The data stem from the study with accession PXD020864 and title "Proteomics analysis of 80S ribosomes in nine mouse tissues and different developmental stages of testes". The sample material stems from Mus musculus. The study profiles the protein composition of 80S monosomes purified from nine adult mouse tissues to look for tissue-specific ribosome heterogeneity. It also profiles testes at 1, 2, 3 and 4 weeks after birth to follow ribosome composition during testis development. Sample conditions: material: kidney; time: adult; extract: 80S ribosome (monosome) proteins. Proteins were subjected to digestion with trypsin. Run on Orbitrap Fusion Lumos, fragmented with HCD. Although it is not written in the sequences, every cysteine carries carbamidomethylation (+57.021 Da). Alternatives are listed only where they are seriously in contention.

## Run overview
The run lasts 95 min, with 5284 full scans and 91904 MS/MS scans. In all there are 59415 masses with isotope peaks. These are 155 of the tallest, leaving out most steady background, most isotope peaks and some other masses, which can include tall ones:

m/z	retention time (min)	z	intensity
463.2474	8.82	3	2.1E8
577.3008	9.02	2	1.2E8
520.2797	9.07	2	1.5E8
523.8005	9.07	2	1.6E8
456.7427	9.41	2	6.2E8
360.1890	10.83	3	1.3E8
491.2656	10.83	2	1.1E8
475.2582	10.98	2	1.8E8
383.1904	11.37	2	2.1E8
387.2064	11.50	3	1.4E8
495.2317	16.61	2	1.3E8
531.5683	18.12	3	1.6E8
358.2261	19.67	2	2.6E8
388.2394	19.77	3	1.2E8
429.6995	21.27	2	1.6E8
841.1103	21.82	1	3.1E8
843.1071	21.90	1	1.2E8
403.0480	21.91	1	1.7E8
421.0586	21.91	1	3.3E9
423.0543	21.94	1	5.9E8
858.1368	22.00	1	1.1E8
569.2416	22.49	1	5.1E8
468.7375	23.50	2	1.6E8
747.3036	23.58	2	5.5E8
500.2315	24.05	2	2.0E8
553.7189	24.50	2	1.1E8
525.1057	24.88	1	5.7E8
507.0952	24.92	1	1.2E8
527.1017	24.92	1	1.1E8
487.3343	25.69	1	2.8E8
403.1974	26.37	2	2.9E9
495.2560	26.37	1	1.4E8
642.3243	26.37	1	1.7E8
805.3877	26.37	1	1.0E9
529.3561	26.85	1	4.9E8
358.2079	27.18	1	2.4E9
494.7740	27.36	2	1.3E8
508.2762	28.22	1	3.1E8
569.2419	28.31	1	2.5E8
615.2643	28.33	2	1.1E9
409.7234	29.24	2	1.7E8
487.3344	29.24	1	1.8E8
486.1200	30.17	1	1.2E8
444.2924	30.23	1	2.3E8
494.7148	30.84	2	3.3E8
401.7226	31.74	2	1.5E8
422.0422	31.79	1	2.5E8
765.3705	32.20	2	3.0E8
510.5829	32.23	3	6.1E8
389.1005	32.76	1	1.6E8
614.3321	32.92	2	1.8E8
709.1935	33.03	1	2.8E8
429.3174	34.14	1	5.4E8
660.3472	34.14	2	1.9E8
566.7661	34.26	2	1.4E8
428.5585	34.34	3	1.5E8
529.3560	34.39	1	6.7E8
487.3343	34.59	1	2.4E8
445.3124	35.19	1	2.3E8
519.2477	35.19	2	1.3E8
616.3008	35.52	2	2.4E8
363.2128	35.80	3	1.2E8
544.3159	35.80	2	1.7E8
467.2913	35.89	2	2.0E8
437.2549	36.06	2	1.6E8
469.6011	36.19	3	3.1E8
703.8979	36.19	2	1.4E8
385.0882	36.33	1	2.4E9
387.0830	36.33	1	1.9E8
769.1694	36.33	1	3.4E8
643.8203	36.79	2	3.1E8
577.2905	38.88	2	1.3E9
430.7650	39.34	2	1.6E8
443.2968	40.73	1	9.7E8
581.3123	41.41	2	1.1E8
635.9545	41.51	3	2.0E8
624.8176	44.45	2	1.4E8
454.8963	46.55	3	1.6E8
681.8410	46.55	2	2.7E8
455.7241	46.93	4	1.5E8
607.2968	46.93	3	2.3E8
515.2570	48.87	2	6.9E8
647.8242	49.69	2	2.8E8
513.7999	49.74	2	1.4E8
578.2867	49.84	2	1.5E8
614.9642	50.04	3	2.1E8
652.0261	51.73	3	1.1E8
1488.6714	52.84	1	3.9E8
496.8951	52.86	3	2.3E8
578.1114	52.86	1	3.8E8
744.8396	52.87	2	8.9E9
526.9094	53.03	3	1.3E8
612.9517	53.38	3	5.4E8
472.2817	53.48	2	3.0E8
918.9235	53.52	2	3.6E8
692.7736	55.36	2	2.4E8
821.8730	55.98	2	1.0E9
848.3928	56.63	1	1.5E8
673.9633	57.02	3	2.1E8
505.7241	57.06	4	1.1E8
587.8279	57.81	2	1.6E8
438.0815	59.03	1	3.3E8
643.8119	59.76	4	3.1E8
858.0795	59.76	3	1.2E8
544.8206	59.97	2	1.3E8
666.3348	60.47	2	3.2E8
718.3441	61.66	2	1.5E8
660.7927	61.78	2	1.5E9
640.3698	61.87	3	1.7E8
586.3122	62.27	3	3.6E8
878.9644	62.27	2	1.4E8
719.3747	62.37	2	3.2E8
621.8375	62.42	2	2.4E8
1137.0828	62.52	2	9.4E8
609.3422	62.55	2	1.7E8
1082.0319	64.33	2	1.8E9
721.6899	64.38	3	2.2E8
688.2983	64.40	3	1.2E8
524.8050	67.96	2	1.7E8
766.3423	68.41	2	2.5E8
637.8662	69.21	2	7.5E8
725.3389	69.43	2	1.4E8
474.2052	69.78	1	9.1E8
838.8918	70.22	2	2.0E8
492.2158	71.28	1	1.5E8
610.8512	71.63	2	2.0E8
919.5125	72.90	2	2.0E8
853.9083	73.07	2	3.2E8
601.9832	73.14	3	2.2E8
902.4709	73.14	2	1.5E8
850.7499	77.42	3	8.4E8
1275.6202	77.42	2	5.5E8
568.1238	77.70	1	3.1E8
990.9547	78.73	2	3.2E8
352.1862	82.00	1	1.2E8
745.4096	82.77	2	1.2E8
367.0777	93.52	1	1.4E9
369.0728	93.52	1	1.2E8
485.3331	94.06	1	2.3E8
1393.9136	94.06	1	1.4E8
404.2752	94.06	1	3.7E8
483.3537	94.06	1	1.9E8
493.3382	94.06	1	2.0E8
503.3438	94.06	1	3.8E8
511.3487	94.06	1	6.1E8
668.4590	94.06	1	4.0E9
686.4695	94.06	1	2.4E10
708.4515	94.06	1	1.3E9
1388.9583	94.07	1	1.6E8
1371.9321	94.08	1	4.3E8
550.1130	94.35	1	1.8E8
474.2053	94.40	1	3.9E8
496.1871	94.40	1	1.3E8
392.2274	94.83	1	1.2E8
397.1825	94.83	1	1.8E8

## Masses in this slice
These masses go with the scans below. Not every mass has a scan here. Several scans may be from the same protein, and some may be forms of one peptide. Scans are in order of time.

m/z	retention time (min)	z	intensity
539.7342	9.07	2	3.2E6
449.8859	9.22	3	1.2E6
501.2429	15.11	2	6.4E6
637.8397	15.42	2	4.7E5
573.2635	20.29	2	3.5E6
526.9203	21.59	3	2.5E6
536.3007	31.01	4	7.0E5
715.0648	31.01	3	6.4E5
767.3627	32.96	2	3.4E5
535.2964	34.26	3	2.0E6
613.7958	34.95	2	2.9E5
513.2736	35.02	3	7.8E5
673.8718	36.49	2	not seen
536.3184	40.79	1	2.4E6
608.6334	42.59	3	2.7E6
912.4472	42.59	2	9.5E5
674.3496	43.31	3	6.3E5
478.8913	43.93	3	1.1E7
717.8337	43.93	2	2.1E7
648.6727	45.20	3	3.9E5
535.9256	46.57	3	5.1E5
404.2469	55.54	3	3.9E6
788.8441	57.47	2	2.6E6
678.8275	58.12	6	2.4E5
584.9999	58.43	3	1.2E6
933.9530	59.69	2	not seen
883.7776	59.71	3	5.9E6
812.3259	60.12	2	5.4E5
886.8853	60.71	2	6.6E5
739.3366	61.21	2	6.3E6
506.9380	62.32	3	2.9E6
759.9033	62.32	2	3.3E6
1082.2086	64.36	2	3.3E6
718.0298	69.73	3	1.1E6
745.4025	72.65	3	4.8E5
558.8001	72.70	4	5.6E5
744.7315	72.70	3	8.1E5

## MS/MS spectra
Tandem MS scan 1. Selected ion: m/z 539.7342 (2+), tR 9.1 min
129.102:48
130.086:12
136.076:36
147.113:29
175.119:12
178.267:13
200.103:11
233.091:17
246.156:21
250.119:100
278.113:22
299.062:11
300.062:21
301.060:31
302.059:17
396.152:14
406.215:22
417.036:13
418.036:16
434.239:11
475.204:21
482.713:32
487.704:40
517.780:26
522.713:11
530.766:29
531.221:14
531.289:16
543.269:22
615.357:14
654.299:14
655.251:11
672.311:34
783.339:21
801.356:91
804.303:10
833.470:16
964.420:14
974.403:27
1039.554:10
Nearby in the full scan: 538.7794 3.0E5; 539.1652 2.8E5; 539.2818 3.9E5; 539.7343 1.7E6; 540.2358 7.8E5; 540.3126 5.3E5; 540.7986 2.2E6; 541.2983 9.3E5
Fragment annotation:
| m/z | ion |
|---|---|
| 147.113 | y1 +K |
| 406.215 | y3 +MQ |
| 543.269 | y4 +H |
| 672.311 | y5 +E |
| 801.356 | y6 +E |
| 964.420 | y7 +Y |
| 482.713 | y7^2+ |
| 278.113 | b2 +NY |
| 804.303 | b6 |
| 129.102 | y1-18 |
| 130.086 | y1-17 |
| 654.299 | y5-18 |
| 783.339 | y6-18 |
| 655.251 | b5-18 |
| 250.119 | a2 |
| 531.221 | precursor-17^2+ |
| 396.152 | int. EEH |
| 136.076 | immonium Y |
Possible sequences:
  NYEEHMQK - confident

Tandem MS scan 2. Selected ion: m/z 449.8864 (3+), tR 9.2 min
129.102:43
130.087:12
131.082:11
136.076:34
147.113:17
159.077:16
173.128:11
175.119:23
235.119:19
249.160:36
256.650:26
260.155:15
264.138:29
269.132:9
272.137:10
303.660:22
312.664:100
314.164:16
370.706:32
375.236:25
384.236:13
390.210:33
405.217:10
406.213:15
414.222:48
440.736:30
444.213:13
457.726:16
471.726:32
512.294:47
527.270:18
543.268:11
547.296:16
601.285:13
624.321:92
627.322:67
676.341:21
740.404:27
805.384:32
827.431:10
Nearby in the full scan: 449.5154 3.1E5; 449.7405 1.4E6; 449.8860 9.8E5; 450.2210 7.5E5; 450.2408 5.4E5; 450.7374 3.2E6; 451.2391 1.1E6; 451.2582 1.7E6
Compared with scan 1, the neutral mass is about 269.18 Da heavier. The peaks in common include scan 1's y1, y3 and y4. Shifted by that mass: that scan's b2 to 547.296 (b4 here).
Fragment annotation:
| m/z | ion |
|---|---|
| 147.113 | y1 +K |
| 406.213 | y3 +MQ |
| 543.268 | y4 +H |
| 272.137 | y4^2+ |
| 384.236 | b3 +IRN |
| 547.296 | b4 +Y |
| 676.341 | b5 +E |
| 805.384 | b6 +E |
| 471.726 | b7^2+ +H |
| 129.102 | y1-18 |
| 130.087 | y1-17 |
| 444.213 | precursor-17^3+ |
| 136.076 | immonium Y |
Possible sequences:
  IRNYEEHMQK - confident
Probably co-isolated: ASLDHTVR [z=2] - b2 159.077, y1 175.119, y3 375.236, y4 512.294, y5 627.322, y6 740.404

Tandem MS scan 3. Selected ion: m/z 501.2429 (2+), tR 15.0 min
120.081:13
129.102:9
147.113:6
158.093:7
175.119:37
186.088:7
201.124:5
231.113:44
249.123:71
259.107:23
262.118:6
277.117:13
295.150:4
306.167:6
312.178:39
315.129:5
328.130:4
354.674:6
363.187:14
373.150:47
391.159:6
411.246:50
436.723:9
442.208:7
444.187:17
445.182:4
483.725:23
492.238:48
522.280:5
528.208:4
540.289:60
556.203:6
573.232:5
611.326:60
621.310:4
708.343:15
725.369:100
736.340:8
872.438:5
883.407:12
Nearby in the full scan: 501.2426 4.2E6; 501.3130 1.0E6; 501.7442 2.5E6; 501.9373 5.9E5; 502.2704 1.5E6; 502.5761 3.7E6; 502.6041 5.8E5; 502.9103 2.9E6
Fragment annotation:
| m/z | ion |
|---|---|
| 175.119 | y1 +R |
| 312.178 | y2 +H |
| 411.246 | y3 +V |
| 540.289 | y4 +E |
| 611.326 | y5 +A |
| 306.167 | y5^2+ |
| 725.369 | y6 +N |
| 363.187 | y6^2+ |
| 872.438 | y7 +F |
| 436.723 | y7^2+ |
| 277.117 | b2 +EF |
| 391.159 | b3 +N |
| 158.093 | y1-17 |
| 295.150 | y2-17 |
| 522.280 | y4-18 |
| 708.343 | y6-17 |
| 354.674 | y6-17^2+ |
| 259.107 | b2-18 |
| 373.150 | b3-18 |
| 444.187 | b4-18 |
| 573.232 | b5-18 |
| 249.123 | a2 |
| 492.238 | precursor-18^2+ |
| 186.088 | int. NA |
| 262.118 | int. FN |
| 315.129 | int. NAE |
| 120.081 | immonium F |
Possible sequences:
  EFNAEVHR - confident

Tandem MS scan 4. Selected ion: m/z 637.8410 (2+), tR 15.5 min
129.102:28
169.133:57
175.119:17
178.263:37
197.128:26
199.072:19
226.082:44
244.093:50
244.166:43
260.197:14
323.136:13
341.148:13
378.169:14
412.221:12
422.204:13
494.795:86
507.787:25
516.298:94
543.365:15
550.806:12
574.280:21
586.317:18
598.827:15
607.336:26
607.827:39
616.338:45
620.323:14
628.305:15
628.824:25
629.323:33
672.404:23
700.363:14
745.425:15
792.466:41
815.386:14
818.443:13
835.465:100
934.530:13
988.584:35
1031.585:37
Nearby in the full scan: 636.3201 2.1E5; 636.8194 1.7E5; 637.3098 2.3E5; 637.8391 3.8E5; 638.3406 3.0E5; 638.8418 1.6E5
Fragment annotation:
| m/z | ion |
|---|---|
| 244.166 | y2 +PK |
| 543.365 | y4 +K[Carbamyl]K |
| 672.404 | y5 +E |
| 835.465 | y6 +Y |
| 934.530 | y7 +V |
| 1031.585 | y8 +P |
| 516.298 | y8^2+ |
| 244.093 | b2 +EN |
| 341.148 | b3 +P |
| 129.102 | y1-18 |
| 818.443 | y6-17 |
| 507.787 | y8-17^2+ |
| 226.082 | b2-18 |
| 323.136 | b3-18 |
| 422.204 | b4-18 |
| 628.824 | precursor-18^2+ |
| 629.323 | precursor-17^2+ |
| 169.133 | int. PV-28 |
| 197.128 | int. PV |
Possible sequences:
  ENPVYEK[Carbamyl]KPK - possible
  ENPVYEKK[Carbamyl]PK - possible
The doubt is over which residue is modified.

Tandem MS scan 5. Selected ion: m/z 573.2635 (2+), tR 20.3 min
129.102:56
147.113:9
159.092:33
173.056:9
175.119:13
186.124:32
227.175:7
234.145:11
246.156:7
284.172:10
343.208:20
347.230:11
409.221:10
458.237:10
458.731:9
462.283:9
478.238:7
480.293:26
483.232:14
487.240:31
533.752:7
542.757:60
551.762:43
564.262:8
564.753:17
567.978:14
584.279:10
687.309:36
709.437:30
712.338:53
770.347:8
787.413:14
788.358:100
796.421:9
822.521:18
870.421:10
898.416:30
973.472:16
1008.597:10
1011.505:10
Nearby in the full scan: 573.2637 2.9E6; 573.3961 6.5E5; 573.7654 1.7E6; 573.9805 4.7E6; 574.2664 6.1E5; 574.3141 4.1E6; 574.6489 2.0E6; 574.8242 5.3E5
Fragment annotation:
| m/z | ion |
|---|---|
| 175.119 | y1 +R |
| 246.156 | y2 +A |
| 409.221 | y3 +Y |
| 687.309 | y5 +DY |
| 788.358 | y6 +T |
| 458.731 | y7^2+ +K |
| 973.472 | y8 +G |
| 487.240 | y8^2+ |
| 173.056 | b1 +[Carbamyl]-E |
| 770.347 | y6-18 |
| 478.238 | y8-18^2+ |
| 564.262 | precursor-18^2+ |
| 564.753 | precursor-17^2+ |
Possible sequences:
  [Carbamyl]-EGKTDYYAR - probable

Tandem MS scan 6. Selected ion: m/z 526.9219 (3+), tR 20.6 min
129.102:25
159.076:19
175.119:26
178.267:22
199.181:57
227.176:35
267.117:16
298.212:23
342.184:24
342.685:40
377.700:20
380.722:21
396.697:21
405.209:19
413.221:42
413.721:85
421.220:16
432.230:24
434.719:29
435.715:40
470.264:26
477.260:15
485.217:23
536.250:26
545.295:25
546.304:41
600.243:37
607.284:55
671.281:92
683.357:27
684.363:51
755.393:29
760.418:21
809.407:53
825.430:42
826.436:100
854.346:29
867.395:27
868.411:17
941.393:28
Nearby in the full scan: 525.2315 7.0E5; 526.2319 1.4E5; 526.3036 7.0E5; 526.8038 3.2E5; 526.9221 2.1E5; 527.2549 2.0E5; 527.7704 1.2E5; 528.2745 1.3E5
Fragment annotation:
| m/z | ion |
|---|---|
| 175.119 | y1 +R |
| 485.217 | y3 +YM[Oxidation] |
| 600.243 | y4 +D |
| 671.281 | y5 +A |
| 809.407 | b7 |
| 405.209 | b7^2+ |
| 421.220 | y3-64 |
| 536.250 | y4-64 |
| 607.284 | y5-64 |
| 396.697 | b7-17^2+ |
Possible sequences:
  KHIMGQNVADYM[Oxidation]R - probable

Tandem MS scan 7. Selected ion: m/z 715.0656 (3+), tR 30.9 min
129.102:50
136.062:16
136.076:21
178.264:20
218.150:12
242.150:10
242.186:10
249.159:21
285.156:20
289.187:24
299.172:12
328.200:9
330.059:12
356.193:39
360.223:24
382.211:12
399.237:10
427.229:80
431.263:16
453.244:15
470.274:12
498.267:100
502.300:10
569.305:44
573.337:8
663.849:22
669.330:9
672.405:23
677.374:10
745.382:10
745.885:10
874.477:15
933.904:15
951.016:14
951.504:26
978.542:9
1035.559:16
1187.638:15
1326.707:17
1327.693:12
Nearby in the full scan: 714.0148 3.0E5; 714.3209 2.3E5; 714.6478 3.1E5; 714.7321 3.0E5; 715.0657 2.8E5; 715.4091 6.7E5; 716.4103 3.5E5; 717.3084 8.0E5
Fragment annotation:
| m/z | ion |
|---|---|
| 218.150 | y2 +AK |
| 669.330 | y6 |
| 978.542 | y9 +PVI |
| 1035.559 | y10 +G |
| 1326.707 | y13 +PGH |
| 663.849 | y13^2+ |
| 745.382 | y14^2+ +Y |
| 951.016 | y18^2+ |
| 242.186 | b2 +IK |
| 129.102 | y1-18 |
| 136.076 | immonium Y |
| 745.885 | y14^2+ 13C |
Possible sequences:
  IKANIIYPGHGPVIHNAEAK selected as M+1 - probable

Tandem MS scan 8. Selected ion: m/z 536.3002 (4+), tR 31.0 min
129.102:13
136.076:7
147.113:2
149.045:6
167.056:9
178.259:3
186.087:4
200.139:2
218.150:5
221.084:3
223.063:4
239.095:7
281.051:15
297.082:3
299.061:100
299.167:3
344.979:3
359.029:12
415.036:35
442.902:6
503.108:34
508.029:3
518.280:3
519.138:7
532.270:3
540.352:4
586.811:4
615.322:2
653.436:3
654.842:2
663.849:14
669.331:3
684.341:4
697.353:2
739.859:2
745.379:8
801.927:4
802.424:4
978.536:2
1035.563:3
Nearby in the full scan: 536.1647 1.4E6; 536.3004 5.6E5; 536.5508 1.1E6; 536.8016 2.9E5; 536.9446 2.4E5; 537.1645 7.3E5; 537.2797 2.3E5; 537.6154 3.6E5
Fragment annotation:
| m/z | ion |
|---|---|
| 147.113 | y1 +K |
| 218.150 | y2 +A |
| 532.270 | y5 +NAE |
| 669.331 | y6 +H |
| 978.536 | y9 +PVI |
| 1035.563 | y10 +G |
| 518.280 | y10^2+ |
| 586.811 | y11^2+ +H |
| 615.322 | y12^2+ +G |
| 663.849 | y13^2+ +P |
| 442.902 | y13^3+ |
| 745.379 | y14^2+ +Y |
| 801.927 | y15^2+ +I |
| 508.029 | y19^4+ |
| 540.352 | b5 |
| 653.436 | b6 +I |
| 129.102 | y1-18 |
| 200.139 | y2-18 |
| 654.842 | y13-18^2+ |
| 136.076 | immonium Y |
| 802.424 | y15^2+ 13C |
Possible sequences:
  IKANIIYPGHGPVIHNAEAK - confident

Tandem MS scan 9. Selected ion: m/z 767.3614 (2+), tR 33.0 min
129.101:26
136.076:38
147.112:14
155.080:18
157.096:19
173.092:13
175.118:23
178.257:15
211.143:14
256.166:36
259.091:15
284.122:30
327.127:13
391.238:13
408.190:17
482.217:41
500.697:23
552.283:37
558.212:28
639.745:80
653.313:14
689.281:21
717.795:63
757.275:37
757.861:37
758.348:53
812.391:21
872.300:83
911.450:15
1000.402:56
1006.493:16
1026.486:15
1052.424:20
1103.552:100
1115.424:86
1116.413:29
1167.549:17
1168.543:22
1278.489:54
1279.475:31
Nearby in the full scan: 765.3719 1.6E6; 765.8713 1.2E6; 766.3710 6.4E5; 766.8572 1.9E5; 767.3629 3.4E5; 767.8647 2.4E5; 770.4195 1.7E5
Fragment annotation:
| m/z | ion |
|---|---|
| 147.112 | y1 +K |
| 408.190 | y3 +TC |
| 812.391 | y6 +FEK |
| 911.450 | y7 +V |
| 1026.486 | y8 +D |
| 129.101 | y1-18 |
| 327.127 | b3-17 |
| 136.076 | immonium Y |
Possible sequences:
  QTNYDVFEKTCK selected as M+1 - likely
  ATEEPSGTGSDELIK - unlikely
More than one sequence is compatible with the scan.

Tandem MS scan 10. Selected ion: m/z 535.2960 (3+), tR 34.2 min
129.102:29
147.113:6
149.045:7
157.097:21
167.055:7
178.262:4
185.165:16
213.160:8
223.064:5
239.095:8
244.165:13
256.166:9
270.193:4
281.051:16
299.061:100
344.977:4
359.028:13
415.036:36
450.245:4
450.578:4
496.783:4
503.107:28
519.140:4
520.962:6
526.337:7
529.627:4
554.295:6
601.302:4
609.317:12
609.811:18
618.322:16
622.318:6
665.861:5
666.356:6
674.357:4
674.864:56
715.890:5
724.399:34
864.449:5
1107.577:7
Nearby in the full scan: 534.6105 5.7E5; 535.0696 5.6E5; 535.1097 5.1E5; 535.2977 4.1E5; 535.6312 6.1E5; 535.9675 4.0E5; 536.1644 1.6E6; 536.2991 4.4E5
Fragment annotation:
| m/z | ion |
|---|---|
| 147.113 | y1 +K |
| 244.165 | y2 +P |
| 622.318 | y5 +YNT |
| 864.449 | y7 +NK |
| 496.783 | y8^2+ +K |
| 1107.577 | y9 +D |
| 554.295 | y9^2+ |
| 618.322 | y10^2+ +Q |
| 674.864 | y11^2+ +I |
| 450.245 | y11^3+ |
| 724.399 | y12^2+ +V |
| 157.097 | b1 +[Carbamyl]-L |
| 256.166 | b2 +V |
| 609.317 | y10-18^2+ |
| 609.811 | y10-17^2+ |
| 665.861 | y11-18^2+ |
| 666.356 | y11-17^2+ |
| 715.890 | y12-17^2+ |
| 129.102 | a1 |
| 529.627 | precursor-17^3+ |
| 185.165 | int. VI-28 |
| 213.160 | int. VI |
| 450.578 | y11^3+ 13C |
Possible sequences:
  [Carbamyl]-LVIQDKNKYNTPK - probable

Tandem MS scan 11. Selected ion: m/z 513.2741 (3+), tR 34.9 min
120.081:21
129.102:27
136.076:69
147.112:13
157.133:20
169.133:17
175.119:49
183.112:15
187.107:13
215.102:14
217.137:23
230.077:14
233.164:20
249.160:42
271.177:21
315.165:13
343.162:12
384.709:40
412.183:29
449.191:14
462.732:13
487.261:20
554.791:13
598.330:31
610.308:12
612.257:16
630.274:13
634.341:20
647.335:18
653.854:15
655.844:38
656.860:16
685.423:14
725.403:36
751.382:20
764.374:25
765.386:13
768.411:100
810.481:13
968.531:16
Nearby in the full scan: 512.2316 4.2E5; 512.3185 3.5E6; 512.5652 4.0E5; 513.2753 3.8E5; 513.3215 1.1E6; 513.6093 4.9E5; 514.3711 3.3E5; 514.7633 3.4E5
Fragment annotation:
| m/z | ion |
|---|---|
| 175.119 | y1 +R |
| 768.411 | y6 |
| 384.709 | y6^2+ |
| 968.531 | y8 +SI |
| 598.330 | y11^2+ +GGL |
| 655.844 | y12^2+ +D |
| 343.162 | b4 |
| 751.382 | y6-17 |
| 647.335 | y12-17^2+ |
| 315.165 | a4 |
| 230.077 | int. DGG |
Possible sequences:
  GAVDGGLSIPHSTK[Carbamyl]R - unlikely

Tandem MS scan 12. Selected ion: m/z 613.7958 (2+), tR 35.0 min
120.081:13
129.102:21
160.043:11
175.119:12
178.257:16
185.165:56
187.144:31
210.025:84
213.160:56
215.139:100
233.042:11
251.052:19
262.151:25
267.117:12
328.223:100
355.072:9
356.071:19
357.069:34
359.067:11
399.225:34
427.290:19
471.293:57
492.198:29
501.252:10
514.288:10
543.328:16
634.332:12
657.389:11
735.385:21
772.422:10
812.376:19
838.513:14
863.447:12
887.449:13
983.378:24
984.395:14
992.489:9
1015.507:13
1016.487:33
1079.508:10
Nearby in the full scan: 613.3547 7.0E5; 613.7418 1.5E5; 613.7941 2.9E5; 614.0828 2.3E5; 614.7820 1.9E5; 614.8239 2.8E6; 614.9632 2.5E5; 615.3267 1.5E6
Fragment annotation:
| m/z | ion |
|---|---|
| 175.119 | y1 +R |
| 262.151 | y2 +S |
| 634.332 | y5 +CVL |
| 735.385 | y6 +T |
| 863.447 | y7 +Q |
| 992.489 | y8 +E |
| 1079.508 | y9 +S |
| 120.081 | immonium F |
Possible sequences:
  FSEQTCVLSR - probable

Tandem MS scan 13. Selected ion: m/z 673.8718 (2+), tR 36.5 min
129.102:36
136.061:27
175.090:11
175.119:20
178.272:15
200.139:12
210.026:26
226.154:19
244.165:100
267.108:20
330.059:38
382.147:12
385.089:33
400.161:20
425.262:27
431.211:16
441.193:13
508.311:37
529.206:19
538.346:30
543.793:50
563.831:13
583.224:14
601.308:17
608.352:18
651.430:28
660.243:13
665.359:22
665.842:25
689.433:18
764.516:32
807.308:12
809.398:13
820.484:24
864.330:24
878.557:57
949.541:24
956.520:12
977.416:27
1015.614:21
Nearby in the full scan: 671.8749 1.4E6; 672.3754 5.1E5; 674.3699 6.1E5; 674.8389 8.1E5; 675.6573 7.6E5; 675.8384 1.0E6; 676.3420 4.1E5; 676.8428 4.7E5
Fragment annotation:
| m/z | ion |
|---|---|
| 175.119 | y1 +R |
| 425.262 | y3 +HL |
| 538.346 | y4 +L |
| 651.430 | y5 +L |
| 764.516 | y6 +L |
| 878.557 | y7 +N |
| 1015.614 | y8 +H |
| 508.311 | y8^2+ |
| 608.352 | y10^2+ +AE |
| 583.224 | b5 |
| 809.398 | b7 +LL |
| 563.831 | y9-18^2+ |
| 175.090 | a2 |
| 665.359 | precursor-17^2+ |
Possible sequences:
  MAEHNLLLHLR - confident

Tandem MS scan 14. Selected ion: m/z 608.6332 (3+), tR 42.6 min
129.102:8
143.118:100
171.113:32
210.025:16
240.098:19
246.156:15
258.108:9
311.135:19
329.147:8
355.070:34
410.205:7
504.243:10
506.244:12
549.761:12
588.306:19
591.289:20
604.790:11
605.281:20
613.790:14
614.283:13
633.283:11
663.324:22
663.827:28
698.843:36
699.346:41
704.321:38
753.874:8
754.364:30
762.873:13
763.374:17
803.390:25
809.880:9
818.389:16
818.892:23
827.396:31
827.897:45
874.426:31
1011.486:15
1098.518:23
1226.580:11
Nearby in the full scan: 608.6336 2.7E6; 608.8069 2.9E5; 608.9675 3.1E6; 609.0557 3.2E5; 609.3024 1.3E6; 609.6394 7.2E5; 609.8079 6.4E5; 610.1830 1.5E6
Fragment annotation:
| m/z | ion |
|---|---|
| 246.156 | y2 +AR |
| 504.243 | y4 +EE |
| 633.283 | y5 +E |
| 704.321 | y6 +A |
| 803.390 | y7 +V |
| 874.426 | y8 +A |
| 1011.486 | y9 +H |
| 506.244 | y9^2+ |
| 1098.518 | y10 +S |
| 549.761 | y10^2+ |
| 1226.580 | y11 +Q |
| 613.790 | y11^2+ |
| 663.324 | y12^2+ +V |
| 698.843 | y13^2+ +A |
| 762.873 | y14^2+ +Q |
| 827.396 | y15^2+ +E |
| 171.113 | b2 +GI |
| 604.790 | y11-18^2+ |
| 605.281 | y11-17^2+ |
| 753.874 | y14-18^2+ |
| 754.364 | y14-17^2+ |
| 818.389 | y15-18^2+ |
| 410.205 | b4-18 |
| 143.118 | a2 |
| 240.098 | int. EQ-18 |
| 258.108 | int. EQ |
| 311.135 | int. EQA-18 |
| 329.147 | int. EQA |
| 663.827 | y12^2+ 13C |
| 699.346 | y13^2+ 13C |
| 763.374 | y14^2+ 13C |
| 818.892 | y15-18^2+ 13C |
| 827.897 | y15^2+ 13C |
Possible sequences:
  GIEQAVQSHAVAEEEAR - confident

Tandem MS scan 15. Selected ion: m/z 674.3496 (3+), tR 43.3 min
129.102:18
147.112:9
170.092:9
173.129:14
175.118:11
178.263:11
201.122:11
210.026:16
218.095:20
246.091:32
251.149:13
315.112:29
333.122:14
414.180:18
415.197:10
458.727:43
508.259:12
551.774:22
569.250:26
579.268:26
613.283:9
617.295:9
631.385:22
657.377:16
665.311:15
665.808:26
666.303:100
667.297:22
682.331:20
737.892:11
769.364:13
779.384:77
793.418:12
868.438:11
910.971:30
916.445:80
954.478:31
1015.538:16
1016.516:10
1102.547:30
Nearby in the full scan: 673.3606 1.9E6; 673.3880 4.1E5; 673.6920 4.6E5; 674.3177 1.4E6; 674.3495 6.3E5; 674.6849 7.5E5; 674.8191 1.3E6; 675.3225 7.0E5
Fragment annotation:
| m/z | ion |
|---|---|
| 147.112 | y1 +K |
| 737.892 | y13^2+ |
| 910.971 | y16^2+ +SMQ |
| 954.478 | y17^2+ +S |
| 201.122 | b2 +LS |
| 129.102 | y1-18 |
| 793.418 | y14-17^2+ |
| 173.129 | a2 |
Possible sequences:
  LSSMQAGTKEDLYLHSLK - possible
Probably co-isolated: NMSVHLSPCFR [z=2] - y1 175.118, b2 246.091, b3 333.122, b5 569.250, y4 579.268, y5 666.303, b6 682.331, b7 769.364, y6 779.384, y7 916.445, y9 1102.547

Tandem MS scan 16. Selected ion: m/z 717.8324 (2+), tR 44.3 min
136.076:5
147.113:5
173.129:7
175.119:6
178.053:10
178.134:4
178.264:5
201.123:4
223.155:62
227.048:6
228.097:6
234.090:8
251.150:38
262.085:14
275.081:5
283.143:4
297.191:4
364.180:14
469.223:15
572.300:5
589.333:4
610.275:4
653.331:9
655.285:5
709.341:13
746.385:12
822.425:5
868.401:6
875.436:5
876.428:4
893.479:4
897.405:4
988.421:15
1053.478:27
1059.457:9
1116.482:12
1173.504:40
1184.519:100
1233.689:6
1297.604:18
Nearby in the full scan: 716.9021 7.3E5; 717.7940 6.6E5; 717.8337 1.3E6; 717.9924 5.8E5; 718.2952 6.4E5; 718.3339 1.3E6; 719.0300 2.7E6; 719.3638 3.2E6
Fragment annotation:
| m/z | ion |
|---|---|
| 175.119 | y1 +R |
| 469.223 | y3 +YM |
| 655.285 | y5 +AD |
| 868.401 | y7 +NV |
| 1053.478 | y9 +GQ |
| 1184.519 | y10 +M |
| 1297.604 | y11 +I |
| 251.150 | b2 +HI |
| 364.180 | b3-18 |
| 223.155 | a2 |
| 136.076 | immonium Y |
Possible sequences:
  HIMGQNVADYMR - confident
Probably co-isolated: QAHLCVLASNCDEPM[Oxidation]YVK [z=3] - y1 147.113, b5 610.275, y5 653.331, b6 709.341, b7 822.425, y7 897.405

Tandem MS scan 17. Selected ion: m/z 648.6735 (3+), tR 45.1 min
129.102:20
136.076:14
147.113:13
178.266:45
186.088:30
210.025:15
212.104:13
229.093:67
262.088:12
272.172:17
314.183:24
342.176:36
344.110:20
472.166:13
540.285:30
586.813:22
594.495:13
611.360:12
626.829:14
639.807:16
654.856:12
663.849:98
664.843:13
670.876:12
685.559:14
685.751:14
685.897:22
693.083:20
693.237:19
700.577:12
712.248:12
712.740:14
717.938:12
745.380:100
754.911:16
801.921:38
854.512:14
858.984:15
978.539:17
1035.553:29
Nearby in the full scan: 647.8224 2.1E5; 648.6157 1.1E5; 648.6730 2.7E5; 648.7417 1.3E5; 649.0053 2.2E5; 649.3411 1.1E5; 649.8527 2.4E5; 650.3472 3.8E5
Fragment annotation:
| m/z | ion |
|---|---|
| 147.113 | y1 +K |
| 978.539 | y9 |
| 1035.553 | y10 +G |
| 586.813 | y11^2+ +H |
| 663.849 | y13^2+ +PG |
| 745.380 | y14^2+ +Y |
| 801.921 | y15^2+ +I |
| 229.093 | b2 +[Carbamyl]-AN |
| 342.176 | b3 +I |
| 129.102 | y1-18 |
| 314.183 | a3 |
| 186.088 | int. NA |
| 136.076 | immonium Y |
Possible sequences:
  [Carbamyl]-ANIIYPGHGPVIHNAEAK - unlikely

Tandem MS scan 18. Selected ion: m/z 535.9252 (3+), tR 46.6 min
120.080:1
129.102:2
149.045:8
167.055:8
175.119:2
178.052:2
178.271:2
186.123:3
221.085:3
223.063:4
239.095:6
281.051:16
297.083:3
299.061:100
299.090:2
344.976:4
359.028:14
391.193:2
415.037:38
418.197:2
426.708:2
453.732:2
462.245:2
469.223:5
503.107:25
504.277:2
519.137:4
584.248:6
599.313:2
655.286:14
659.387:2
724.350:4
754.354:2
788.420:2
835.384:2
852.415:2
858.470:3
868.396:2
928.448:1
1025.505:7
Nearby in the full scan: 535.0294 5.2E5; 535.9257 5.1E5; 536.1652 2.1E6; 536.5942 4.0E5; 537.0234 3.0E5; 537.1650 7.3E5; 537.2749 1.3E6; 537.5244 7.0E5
Fragment annotation: none made
Possible sequences: unassigned

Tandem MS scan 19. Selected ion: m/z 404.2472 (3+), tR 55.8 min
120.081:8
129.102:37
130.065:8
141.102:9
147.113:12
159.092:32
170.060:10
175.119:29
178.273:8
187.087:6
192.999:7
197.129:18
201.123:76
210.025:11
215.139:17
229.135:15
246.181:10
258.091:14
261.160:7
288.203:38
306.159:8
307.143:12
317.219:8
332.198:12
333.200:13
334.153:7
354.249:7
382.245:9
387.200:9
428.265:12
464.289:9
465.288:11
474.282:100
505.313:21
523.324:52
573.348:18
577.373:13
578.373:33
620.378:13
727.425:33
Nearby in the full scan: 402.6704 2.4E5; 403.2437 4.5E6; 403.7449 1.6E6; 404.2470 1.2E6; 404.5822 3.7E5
Fragment annotation:
| m/z | ion |
|---|---|
| 175.119 | y1 +R |
| 288.203 | y2 +L |
| 474.282 | y3 +W |
| 573.348 | y4 +V |
| 727.425 | y6 +GP |
| 428.265 | y7^2+ +K |
| 229.135 | y3-17^2+ |
| 523.324 | b5-18 |
| 620.378 | b6-18 |
| 215.139 | a2 |
| 197.129 | int. PV |
| 382.245 | int. KGPV |
| 159.092 | immonium W |
Possible sequences:
  ELIKGPVWLR - confident

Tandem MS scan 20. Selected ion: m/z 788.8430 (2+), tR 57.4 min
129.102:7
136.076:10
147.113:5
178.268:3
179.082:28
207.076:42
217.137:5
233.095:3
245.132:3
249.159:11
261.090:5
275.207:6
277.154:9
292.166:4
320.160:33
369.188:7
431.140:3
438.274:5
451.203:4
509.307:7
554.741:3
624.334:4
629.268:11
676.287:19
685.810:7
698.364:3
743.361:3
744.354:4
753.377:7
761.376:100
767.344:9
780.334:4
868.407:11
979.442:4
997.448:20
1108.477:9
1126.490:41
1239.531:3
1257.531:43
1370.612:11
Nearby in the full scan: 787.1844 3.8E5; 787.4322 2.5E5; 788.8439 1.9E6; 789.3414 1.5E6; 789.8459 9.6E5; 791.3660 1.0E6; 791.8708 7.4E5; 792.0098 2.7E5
Fragment annotation:
| m/z | ion |
|---|---|
| 147.113 | y1 +K |
| 275.207 | y2 +K |
| 438.274 | y3 +Y |
| 509.307 | y4 +A |
| 624.334 | y5 +D |
| 753.377 | y6 +E |
| 868.407 | y7 +D |
| 997.448 | y8 +E |
| 1126.490 | y9 +E |
| 1257.531 | y10 +M |
| 629.268 | y10^2+ |
| 1370.612 | y11 +L |
| 685.810 | y11^2+ |
| 207.076 | b1 +[Carbamyl]-Y |
| 320.160 | b2 +L |
| 451.203 | b3 +M |
| 129.102 | y1-18 |
| 979.442 | y8-18 |
| 1108.477 | y9-18 |
| 554.741 | y9-18^2+ |
| 179.082 | a1 |
| 292.166 | a2 |
| 780.334 | precursor-17^2+ |
| 217.137 | int. LM-28 |
| 233.095 | int. ME-28 |
| 245.132 | int. LM |
| 261.090 | int. ME |
| 431.140 | int. DEDA |
| 136.076 | immonium Y |
Possible sequences:
  [Carbamyl]-YLMEEDEDAYKK - likely

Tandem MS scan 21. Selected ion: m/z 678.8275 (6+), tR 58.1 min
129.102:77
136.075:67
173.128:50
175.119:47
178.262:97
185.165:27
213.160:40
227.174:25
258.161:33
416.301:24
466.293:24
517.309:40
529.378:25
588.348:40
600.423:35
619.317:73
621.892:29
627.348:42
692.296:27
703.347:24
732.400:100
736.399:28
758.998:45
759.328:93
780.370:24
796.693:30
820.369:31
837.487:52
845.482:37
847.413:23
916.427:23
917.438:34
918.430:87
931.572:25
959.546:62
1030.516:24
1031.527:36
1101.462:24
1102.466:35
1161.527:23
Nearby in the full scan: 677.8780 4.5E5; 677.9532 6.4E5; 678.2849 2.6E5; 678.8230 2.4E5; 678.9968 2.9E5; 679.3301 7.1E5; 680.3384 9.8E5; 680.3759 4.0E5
Fragment annotation: none made
Possible sequences: not identified

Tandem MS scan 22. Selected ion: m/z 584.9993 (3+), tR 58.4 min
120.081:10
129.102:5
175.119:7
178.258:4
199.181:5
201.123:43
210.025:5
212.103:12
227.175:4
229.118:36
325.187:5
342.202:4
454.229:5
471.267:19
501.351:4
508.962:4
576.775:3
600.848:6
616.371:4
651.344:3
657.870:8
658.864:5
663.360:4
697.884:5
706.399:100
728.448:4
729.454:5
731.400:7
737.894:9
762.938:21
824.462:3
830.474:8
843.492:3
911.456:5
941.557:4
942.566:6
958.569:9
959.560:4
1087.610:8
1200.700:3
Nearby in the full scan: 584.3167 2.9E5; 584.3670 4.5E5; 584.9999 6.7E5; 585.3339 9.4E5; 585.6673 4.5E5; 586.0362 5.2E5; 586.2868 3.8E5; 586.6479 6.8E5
Fragment annotation:
| m/z | ion |
|---|---|
| 175.119 | y1 +R |
| 501.351 | y4 +VVK |
| 616.371 | y5 +D |
| 731.400 | y6 +D |
| 830.474 | y7 +V |
| 958.569 | y8 +K |
| 1087.610 | y9 +E |
| 1200.700 | y10 +I |
| 600.848 | y10^2+ |
| 657.870 | y11^2+ +N |
| 706.399 | y12^2+ +P |
| 762.938 | y13^2+ +I |
| 508.962 | y13^3+ |
| 229.118 | b2 +DI |
| 342.202 | b3 +I |
| 471.267 | y8-17^2+ |
| 697.884 | y12-17^2+ |
| 201.123 | a2 |
| 199.181 | int. II-28 |
| 212.103 | int. PN |
| 227.175 | int. II |
| 325.187 | int. IPN |
| 454.229 | int. PNIE |
Possible sequences:
  DIIPNIEKVDDVVKR - confident

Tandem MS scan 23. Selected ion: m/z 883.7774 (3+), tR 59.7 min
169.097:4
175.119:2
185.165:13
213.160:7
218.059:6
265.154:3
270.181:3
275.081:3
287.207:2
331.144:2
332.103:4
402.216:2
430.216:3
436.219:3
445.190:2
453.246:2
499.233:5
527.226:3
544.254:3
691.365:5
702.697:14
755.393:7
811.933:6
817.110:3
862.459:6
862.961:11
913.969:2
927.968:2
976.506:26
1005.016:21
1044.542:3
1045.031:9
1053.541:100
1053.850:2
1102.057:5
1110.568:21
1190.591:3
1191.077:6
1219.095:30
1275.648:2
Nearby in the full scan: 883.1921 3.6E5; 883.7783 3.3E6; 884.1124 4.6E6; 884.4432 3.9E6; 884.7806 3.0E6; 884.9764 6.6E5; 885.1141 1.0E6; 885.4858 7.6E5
Fragment annotation:
| m/z | ion |
|---|---|
| 175.119 | y1 +R |
| 691.365 | y13^2+ |
| 755.393 | y14^2+ +Q |
| 811.933 | y15^2+ +L |
| 862.459 | y16^2+ +T |
| 927.968 | y17^2+ +M |
| 976.506 | y18^2+ +P |
| 1005.016 | y19^2+ +G |
| 1053.541 | y20^2+ +P |
| 1110.568 | y21^2+ +N |
| 1190.591 | y22^2+ +C |
| 1219.095 | y23^2+ +G |
| 1275.648 | y24^2+ +L |
| 213.160 | b2 +VL |
| 270.181 | b3 +G |
| 430.216 | b4 +C |
| 544.254 | b5 +N |
| 1044.542 | y20-18^2+ |
| 1045.031 | y20-17^2+ |
| 1102.057 | y21-17^2+ |
| 527.226 | b5-17 |
| 185.165 | a2 |
| 402.216 | a4 |
| 218.059 | int. GC |
| 275.081 | int. CN |
| 331.144 | int. LGC |
| 332.103 | int. GCN |
| 445.190 | int. LGCN |
| 862.961 | y16^2+ 13C |
Possible sequences:
  VLGCNPGPMTLQGTNTYLVGTGSRR - confident

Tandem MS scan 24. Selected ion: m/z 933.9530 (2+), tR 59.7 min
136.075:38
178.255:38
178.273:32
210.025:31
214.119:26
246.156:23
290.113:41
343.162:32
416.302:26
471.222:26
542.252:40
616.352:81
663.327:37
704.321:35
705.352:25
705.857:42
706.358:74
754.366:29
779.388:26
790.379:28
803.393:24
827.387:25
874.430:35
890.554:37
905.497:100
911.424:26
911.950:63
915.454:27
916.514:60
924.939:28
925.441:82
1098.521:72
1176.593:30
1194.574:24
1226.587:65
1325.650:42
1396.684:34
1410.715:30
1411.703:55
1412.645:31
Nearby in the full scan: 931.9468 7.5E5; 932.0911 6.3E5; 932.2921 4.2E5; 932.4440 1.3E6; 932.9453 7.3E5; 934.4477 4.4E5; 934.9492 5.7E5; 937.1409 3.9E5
Against scan 14, the neutral mass is about 43.01 Da heavier. Shared peaks include that scan's y2, y6, y7, y8, y10, y11, y12^2+ and y15^2+.
Fragment annotation:
| m/z | ion |
|---|---|
| 246.156 | y2 +AR |
| 704.321 | y6 |
| 803.393 | y7 +V |
| 874.430 | y8 +A |
| 1098.521 | y10 +SH |
| 1226.587 | y11 +Q |
| 1325.650 | y12 +V |
| 663.327 | y12^2+ |
| 1396.684 | y13 +A |
| 827.387 | y15^2+ +EQ |
| 214.119 | b2 +[Carbamyl]-GI |
| 343.162 | b3 +E |
| 471.222 | b4 +Q |
| 542.252 | b5 +A |
| 754.366 | y14-17^2+ |
| 924.939 | precursor-18^2+ |
| 925.441 | precursor-17^2+ |
Possible sequences:
  [Carbamyl]-GIEQAVQSHAVAEEEAR - likely

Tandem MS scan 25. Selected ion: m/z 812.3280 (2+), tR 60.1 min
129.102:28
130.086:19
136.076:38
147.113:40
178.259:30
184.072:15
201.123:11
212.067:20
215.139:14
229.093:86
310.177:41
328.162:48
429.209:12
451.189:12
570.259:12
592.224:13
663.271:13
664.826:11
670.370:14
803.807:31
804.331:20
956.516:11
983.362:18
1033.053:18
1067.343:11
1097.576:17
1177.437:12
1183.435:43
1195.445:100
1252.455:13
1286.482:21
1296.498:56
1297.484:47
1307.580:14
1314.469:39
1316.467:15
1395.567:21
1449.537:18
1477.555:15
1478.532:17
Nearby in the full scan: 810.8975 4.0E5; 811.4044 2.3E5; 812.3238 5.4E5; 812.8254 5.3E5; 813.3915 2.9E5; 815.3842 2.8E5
Fragment annotation:
| m/z | ion |
|---|---|
| 147.113 | y1 +K |
| 310.177 | y2 +Y |
| 570.259 | y4 +EM |
| 983.362 | y7 +MME[Cation:Na] |
| 1195.445 | y9 +PD |
| 1296.498 | y10 +T |
| 1395.567 | y11 +V |
| 229.093 | b2 +NN |
| 328.162 | b3 +V |
| 429.209 | b4 +T |
| 1183.435 | b10 |
| 1314.469 | b11 +M |
| 1477.555 | b12 +Y |
| 129.102 | y1-18 |
| 130.086 | y1-17 |
| 1177.437 | y9-18 |
| 212.067 | b2-17 |
| 1286.482 | a11 |
| 1449.537 | a12 |
| 803.807 | precursor-17^2+ |
| 201.123 | int. VT |
| 136.076 | immonium Y |
Possible sequences:
  NNVTPDMMEEMYK, carrying a sodium ion in place of a proton (+21.982 Da) at an undetermined site - probable

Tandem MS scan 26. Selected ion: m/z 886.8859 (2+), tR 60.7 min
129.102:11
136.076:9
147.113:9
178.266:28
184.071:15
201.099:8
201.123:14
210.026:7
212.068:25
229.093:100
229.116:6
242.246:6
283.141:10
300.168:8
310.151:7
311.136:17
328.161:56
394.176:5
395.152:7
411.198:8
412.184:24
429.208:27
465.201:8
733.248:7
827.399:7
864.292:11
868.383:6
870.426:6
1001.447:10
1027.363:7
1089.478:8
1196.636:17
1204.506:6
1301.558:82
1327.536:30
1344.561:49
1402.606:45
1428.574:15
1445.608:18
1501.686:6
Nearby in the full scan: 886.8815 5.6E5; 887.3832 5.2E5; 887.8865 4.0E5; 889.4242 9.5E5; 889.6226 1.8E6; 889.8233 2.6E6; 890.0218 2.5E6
Fragment annotation: none made
Possible sequences: none found

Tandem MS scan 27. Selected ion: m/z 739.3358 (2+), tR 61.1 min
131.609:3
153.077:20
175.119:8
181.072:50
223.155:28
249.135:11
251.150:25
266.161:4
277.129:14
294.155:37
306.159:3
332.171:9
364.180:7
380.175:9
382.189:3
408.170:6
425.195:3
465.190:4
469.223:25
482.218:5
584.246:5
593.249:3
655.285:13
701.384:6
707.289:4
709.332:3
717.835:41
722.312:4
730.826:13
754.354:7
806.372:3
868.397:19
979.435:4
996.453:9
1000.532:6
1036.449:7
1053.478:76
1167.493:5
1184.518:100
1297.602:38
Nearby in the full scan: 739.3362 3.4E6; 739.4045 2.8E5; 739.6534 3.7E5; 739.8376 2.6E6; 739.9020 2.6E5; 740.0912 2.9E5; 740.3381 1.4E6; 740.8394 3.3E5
Against scan 16, this peptide measures about 43.01 Da heavier. The peaks in common include that scan's y1, y3, y5, y7, y9, y10 and y11. Shifted by that mass: that scan's b2 to 294.155.
Fragment annotation:
| m/z | ion |
|---|---|
| 175.119 | y1 +R |
| 306.159 | y2 +M |
| 469.223 | y3 +Y |
| 584.246 | y4 +D |
| 655.285 | y5 +A |
| 754.354 | y6 +V |
| 868.397 | y7 +N |
| 996.453 | y8 +Q |
| 1053.478 | y9 +G |
| 1184.518 | y10 +M |
| 1297.602 | y11 +I |
| 181.072 | b1 +[Carbamyl]-H |
| 294.155 | b2 +I |
| 425.195 | b3 +M |
| 482.218 | b4 +G |
| 979.435 | y8-17 |
| 1036.449 | y9-17 |
| 1167.493 | y10-17 |
| 593.249 | b5-17 |
| 707.289 | b6-17 |
| 153.077 | a1 |
| 266.161 | a2 |
| 730.826 | precursor-17^2+ |
Possible sequences:
  [Carbamyl]-HIMGQNVADYMR - probable

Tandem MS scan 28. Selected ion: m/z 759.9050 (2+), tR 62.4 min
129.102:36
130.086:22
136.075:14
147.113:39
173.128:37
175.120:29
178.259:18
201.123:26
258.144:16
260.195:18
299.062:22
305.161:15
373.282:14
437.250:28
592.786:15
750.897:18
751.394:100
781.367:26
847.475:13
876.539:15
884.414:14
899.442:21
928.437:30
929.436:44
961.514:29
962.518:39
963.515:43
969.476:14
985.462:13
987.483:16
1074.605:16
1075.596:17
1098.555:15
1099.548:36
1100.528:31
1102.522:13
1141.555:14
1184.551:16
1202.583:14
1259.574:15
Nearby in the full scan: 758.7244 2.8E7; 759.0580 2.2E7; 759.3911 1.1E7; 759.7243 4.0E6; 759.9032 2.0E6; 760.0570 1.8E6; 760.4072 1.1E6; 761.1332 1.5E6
Fragment annotation:
| m/z | ion |
|---|---|
| 175.120 | y1 +R |
| 876.539 | y7 |
| 884.414 | b7 |
| 305.161 | y2-17 |
| 750.897 | precursor-18^2+ |
| 751.394 | precursor-17^2+ |
Possible sequences:
  NNREEQIISLFR - probable

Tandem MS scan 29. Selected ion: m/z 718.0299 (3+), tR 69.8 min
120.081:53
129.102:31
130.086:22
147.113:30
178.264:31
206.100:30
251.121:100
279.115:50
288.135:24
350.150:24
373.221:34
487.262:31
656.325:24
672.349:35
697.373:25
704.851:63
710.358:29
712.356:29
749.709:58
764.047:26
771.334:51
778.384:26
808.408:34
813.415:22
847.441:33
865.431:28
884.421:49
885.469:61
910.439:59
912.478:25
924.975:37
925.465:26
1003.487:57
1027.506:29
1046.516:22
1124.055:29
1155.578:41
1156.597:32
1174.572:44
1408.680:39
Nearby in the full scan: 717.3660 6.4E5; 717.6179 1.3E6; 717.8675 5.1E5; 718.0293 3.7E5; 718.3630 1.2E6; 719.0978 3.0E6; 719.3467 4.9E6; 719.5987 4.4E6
Fragment annotation:
| m/z | ion |
|---|---|
| 147.113 | y1 +K |
| 1155.578 | y9 |
| 771.334 | b6 |
| 884.421 | b7 +I |
| 865.431 | b14^2+ |
| 1003.487 | b16^2+ +FE |
| 129.102 | y1-18 |
| 130.086 | y1-17 |
| 712.356 | precursor-17^3+ |
| 120.081 | immonium F |
Possible sequences:
  NNREEQIISLFRDNFEK - probable

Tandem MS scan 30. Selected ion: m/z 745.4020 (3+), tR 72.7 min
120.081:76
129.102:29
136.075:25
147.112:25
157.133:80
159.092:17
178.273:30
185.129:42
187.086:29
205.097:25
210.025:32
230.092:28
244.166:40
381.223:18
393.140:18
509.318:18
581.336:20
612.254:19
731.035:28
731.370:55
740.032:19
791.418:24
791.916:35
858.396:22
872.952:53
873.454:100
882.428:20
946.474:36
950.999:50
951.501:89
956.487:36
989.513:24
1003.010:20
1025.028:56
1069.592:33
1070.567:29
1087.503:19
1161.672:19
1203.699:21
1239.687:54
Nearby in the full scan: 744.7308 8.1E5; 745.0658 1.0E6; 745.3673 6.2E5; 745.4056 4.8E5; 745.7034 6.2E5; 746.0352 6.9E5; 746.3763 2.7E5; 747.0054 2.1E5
Fragment annotation:
| m/z | ion |
|---|---|
| 147.112 | y1 +K |
| 244.166 | y2 +P |
| 381.223 | y3 +H |
| 509.318 | y4 +K |
| 956.487 | y8 |
| 1069.592 | y9 +L |
| 1239.687 | y11 +GI |
| 791.418 | y14^2+ +DNI |
| 872.952 | y15^2+ +Y |
| 950.999 | y17^2+ +GV |
| 185.129 | b2 +AL |
| 129.102 | y1-18 |
| 157.133 | a2 |
| 205.097 | int. FG |
| 393.140 | int. YDN |
| 120.081 | immonium F |
| 136.075 | immonium Y |
| 791.916 | y14^2+ 13C |
| 873.454 | y15^2+ 13C |
| 951.501 | y17^2+ 13C |
Possible sequences:
  ALFGVYDNIGILGNFEKHPK selected as M+2 - confident

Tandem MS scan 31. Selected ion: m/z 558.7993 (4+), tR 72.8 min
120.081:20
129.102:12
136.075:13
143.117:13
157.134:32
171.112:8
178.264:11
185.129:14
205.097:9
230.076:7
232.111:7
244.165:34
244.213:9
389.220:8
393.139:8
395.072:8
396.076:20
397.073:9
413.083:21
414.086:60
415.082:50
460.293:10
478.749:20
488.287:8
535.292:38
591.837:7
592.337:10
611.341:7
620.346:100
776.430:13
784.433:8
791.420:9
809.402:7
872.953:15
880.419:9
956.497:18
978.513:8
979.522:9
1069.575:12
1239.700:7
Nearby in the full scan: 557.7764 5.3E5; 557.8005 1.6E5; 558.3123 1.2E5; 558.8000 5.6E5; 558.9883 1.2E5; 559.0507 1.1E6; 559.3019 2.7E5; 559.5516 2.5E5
Fragment annotation:
| m/z | ion |
|---|---|
| 244.165 | y2 +PK |
| 956.497 | y8 |
| 478.749 | y8^2+ |
| 1069.575 | y9 +L |
| 535.292 | y9^2+ |
| 591.837 | y10^2+ +I |
| 1239.700 | y11 +G |
| 620.346 | y11^2+ |
| 791.420 | y14^2+ +DNI |
| 872.953 | y15^2+ +Y |
| 185.129 | b2 +AL |
| 389.220 | b4 +FG |
| 488.287 | b5 +V |
| 880.419 | b8 +YDN |
| 129.102 | y1-18 |
| 611.341 | y11-18^2+ |
| 157.134 | a2 |
| 460.293 | a5 |
| 143.117 | int. IG-28 |
| 171.112 | int. IG |
| 205.097 | int. FG |
| 230.076 | int. DN |
| 393.139 | int. YDN |
| 120.081 | immonium F |
| 136.075 | immonium Y |
| 592.337 | y10^2+ 13C |
Possible sequences:
  ALFGVYDNIGILGNFEKHPK - confident

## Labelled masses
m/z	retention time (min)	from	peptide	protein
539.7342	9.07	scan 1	NYEEHMQK	Mrps15
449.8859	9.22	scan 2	IRNYEEHMQK	Mrps15
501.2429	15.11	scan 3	EFNAEVHR	Rpl5
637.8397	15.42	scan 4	ENPVYEK[Carbamyl]KPK (site uncertain)	Rpl5
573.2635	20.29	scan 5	[Carbamyl]-EGKTDYYAR	Rpl5
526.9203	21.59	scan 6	KHIMGQNVADYM[Oxidation]R	Rpl5
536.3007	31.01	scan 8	IKANIIYPGHGPVIHNAEAK	Lactb2
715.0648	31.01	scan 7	IKANIIYPGHGPVIHNAEAK selected as M+1	Lactb2
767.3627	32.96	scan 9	QTNYDVFEKTCK selected as M+1 (uncertain)	Mrps15, if the peptide is right
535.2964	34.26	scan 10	[Carbamyl]-LVIQDKNKYNTPK	Rpl5
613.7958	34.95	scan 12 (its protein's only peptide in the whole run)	FSEQTCVLSR	Btnl9 (rests on one peptide)
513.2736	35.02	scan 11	GAVDGGLSIPHSTK[Carbamyl]R (only a guess)	Rpl5, if the peptide is right
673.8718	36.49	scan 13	MAEHNLLLHLR	Lactb2
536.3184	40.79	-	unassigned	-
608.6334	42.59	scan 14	GIEQAVQSHAVAEEEAR	Immt
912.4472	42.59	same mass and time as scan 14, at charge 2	GIEQAVQSHAVAEEEAR	Immt
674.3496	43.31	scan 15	LSSMQAGTKEDLYLHSLK (uncertain)	Tcn2, if the peptide is right
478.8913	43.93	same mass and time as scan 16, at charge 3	HIMGQNVADYMR	Rpl5
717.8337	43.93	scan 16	HIMGQNVADYMR	Rpl5
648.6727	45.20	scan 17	[Carbamyl]-ANIIYPGHGPVIHNAEAK (only a guess)	Lactb2, if the peptide is right
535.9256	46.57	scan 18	unassigned	-
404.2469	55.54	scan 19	ELIKGPVWLR	Mrpl51
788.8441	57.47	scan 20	[Carbamyl]-YLMEEDEDAYKK (uncertain)	Rpl5, if the peptide is right
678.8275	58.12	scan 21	unassigned	-
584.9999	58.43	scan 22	DIIPNIEKVDDVVKR	Mrps15
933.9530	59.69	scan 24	[Carbamyl]-GIEQAVQSHAVAEEEAR (uncertain)	Immt, if the peptide is right
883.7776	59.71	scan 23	VLGCNPGPMTLQGTNTYLVGTGSRR	Lactb2
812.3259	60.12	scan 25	NNVTPDMMEEMYK with a sodium ion in place of a proton (+21.982 Da); the site is not settled	Rpl5
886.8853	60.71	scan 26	unassigned	-
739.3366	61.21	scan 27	[Carbamyl]-HIMGQNVADYMR	Rpl5
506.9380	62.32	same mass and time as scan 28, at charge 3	NNREEQIISLFR	Lactb2
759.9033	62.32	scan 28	NNREEQIISLFR	Lactb2
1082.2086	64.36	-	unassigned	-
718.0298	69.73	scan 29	NNREEQIISLFRDNFEK	Lactb2
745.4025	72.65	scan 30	ALFGVYDNIGILGNFEKHPK selected as M+2	Mrpl51
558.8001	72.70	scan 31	ALFGVYDNIGILGNFEKHPK	Mrpl51
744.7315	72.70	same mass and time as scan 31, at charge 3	ALFGVYDNIGILGNFEKHPK	Mrpl51

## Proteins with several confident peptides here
- Scans 1, 2 and 22: 3 peptides of Small ribosomal subunit protein uS15m (Mrps15, Q9DC71). These scans cover residues 78-92 and 137-146 of its 258 residues. Scan 9 may belong here too.
- Scans 3, 4, 5, 6, 10, 16, 25 and 27: 7 peptides of Large ribosomal subunit protein uL18 (Rpl5, P47962). These scans cover residues 25-33, 36-48, 189-209, 229-241 and 249-258 of its 297 residues. Scans 11 and 20 may belong here too.
- Scans 7, 8, 13, 23, 28 and 29: 5 peptides of Endoribonuclease LACTB2 (Lactb2, Q99KR3). These scans cover residues 18-42, 190-209, 218-234 and 256-266 of its 288 residues. Scan 17 may belong here too.
- Scans 19, 30 and 31: 2 peptides of Large ribosomal subunit protein mL51 (Mrpl51, Q9CPY1). These scans cover residues 52-81 of its 128 residues.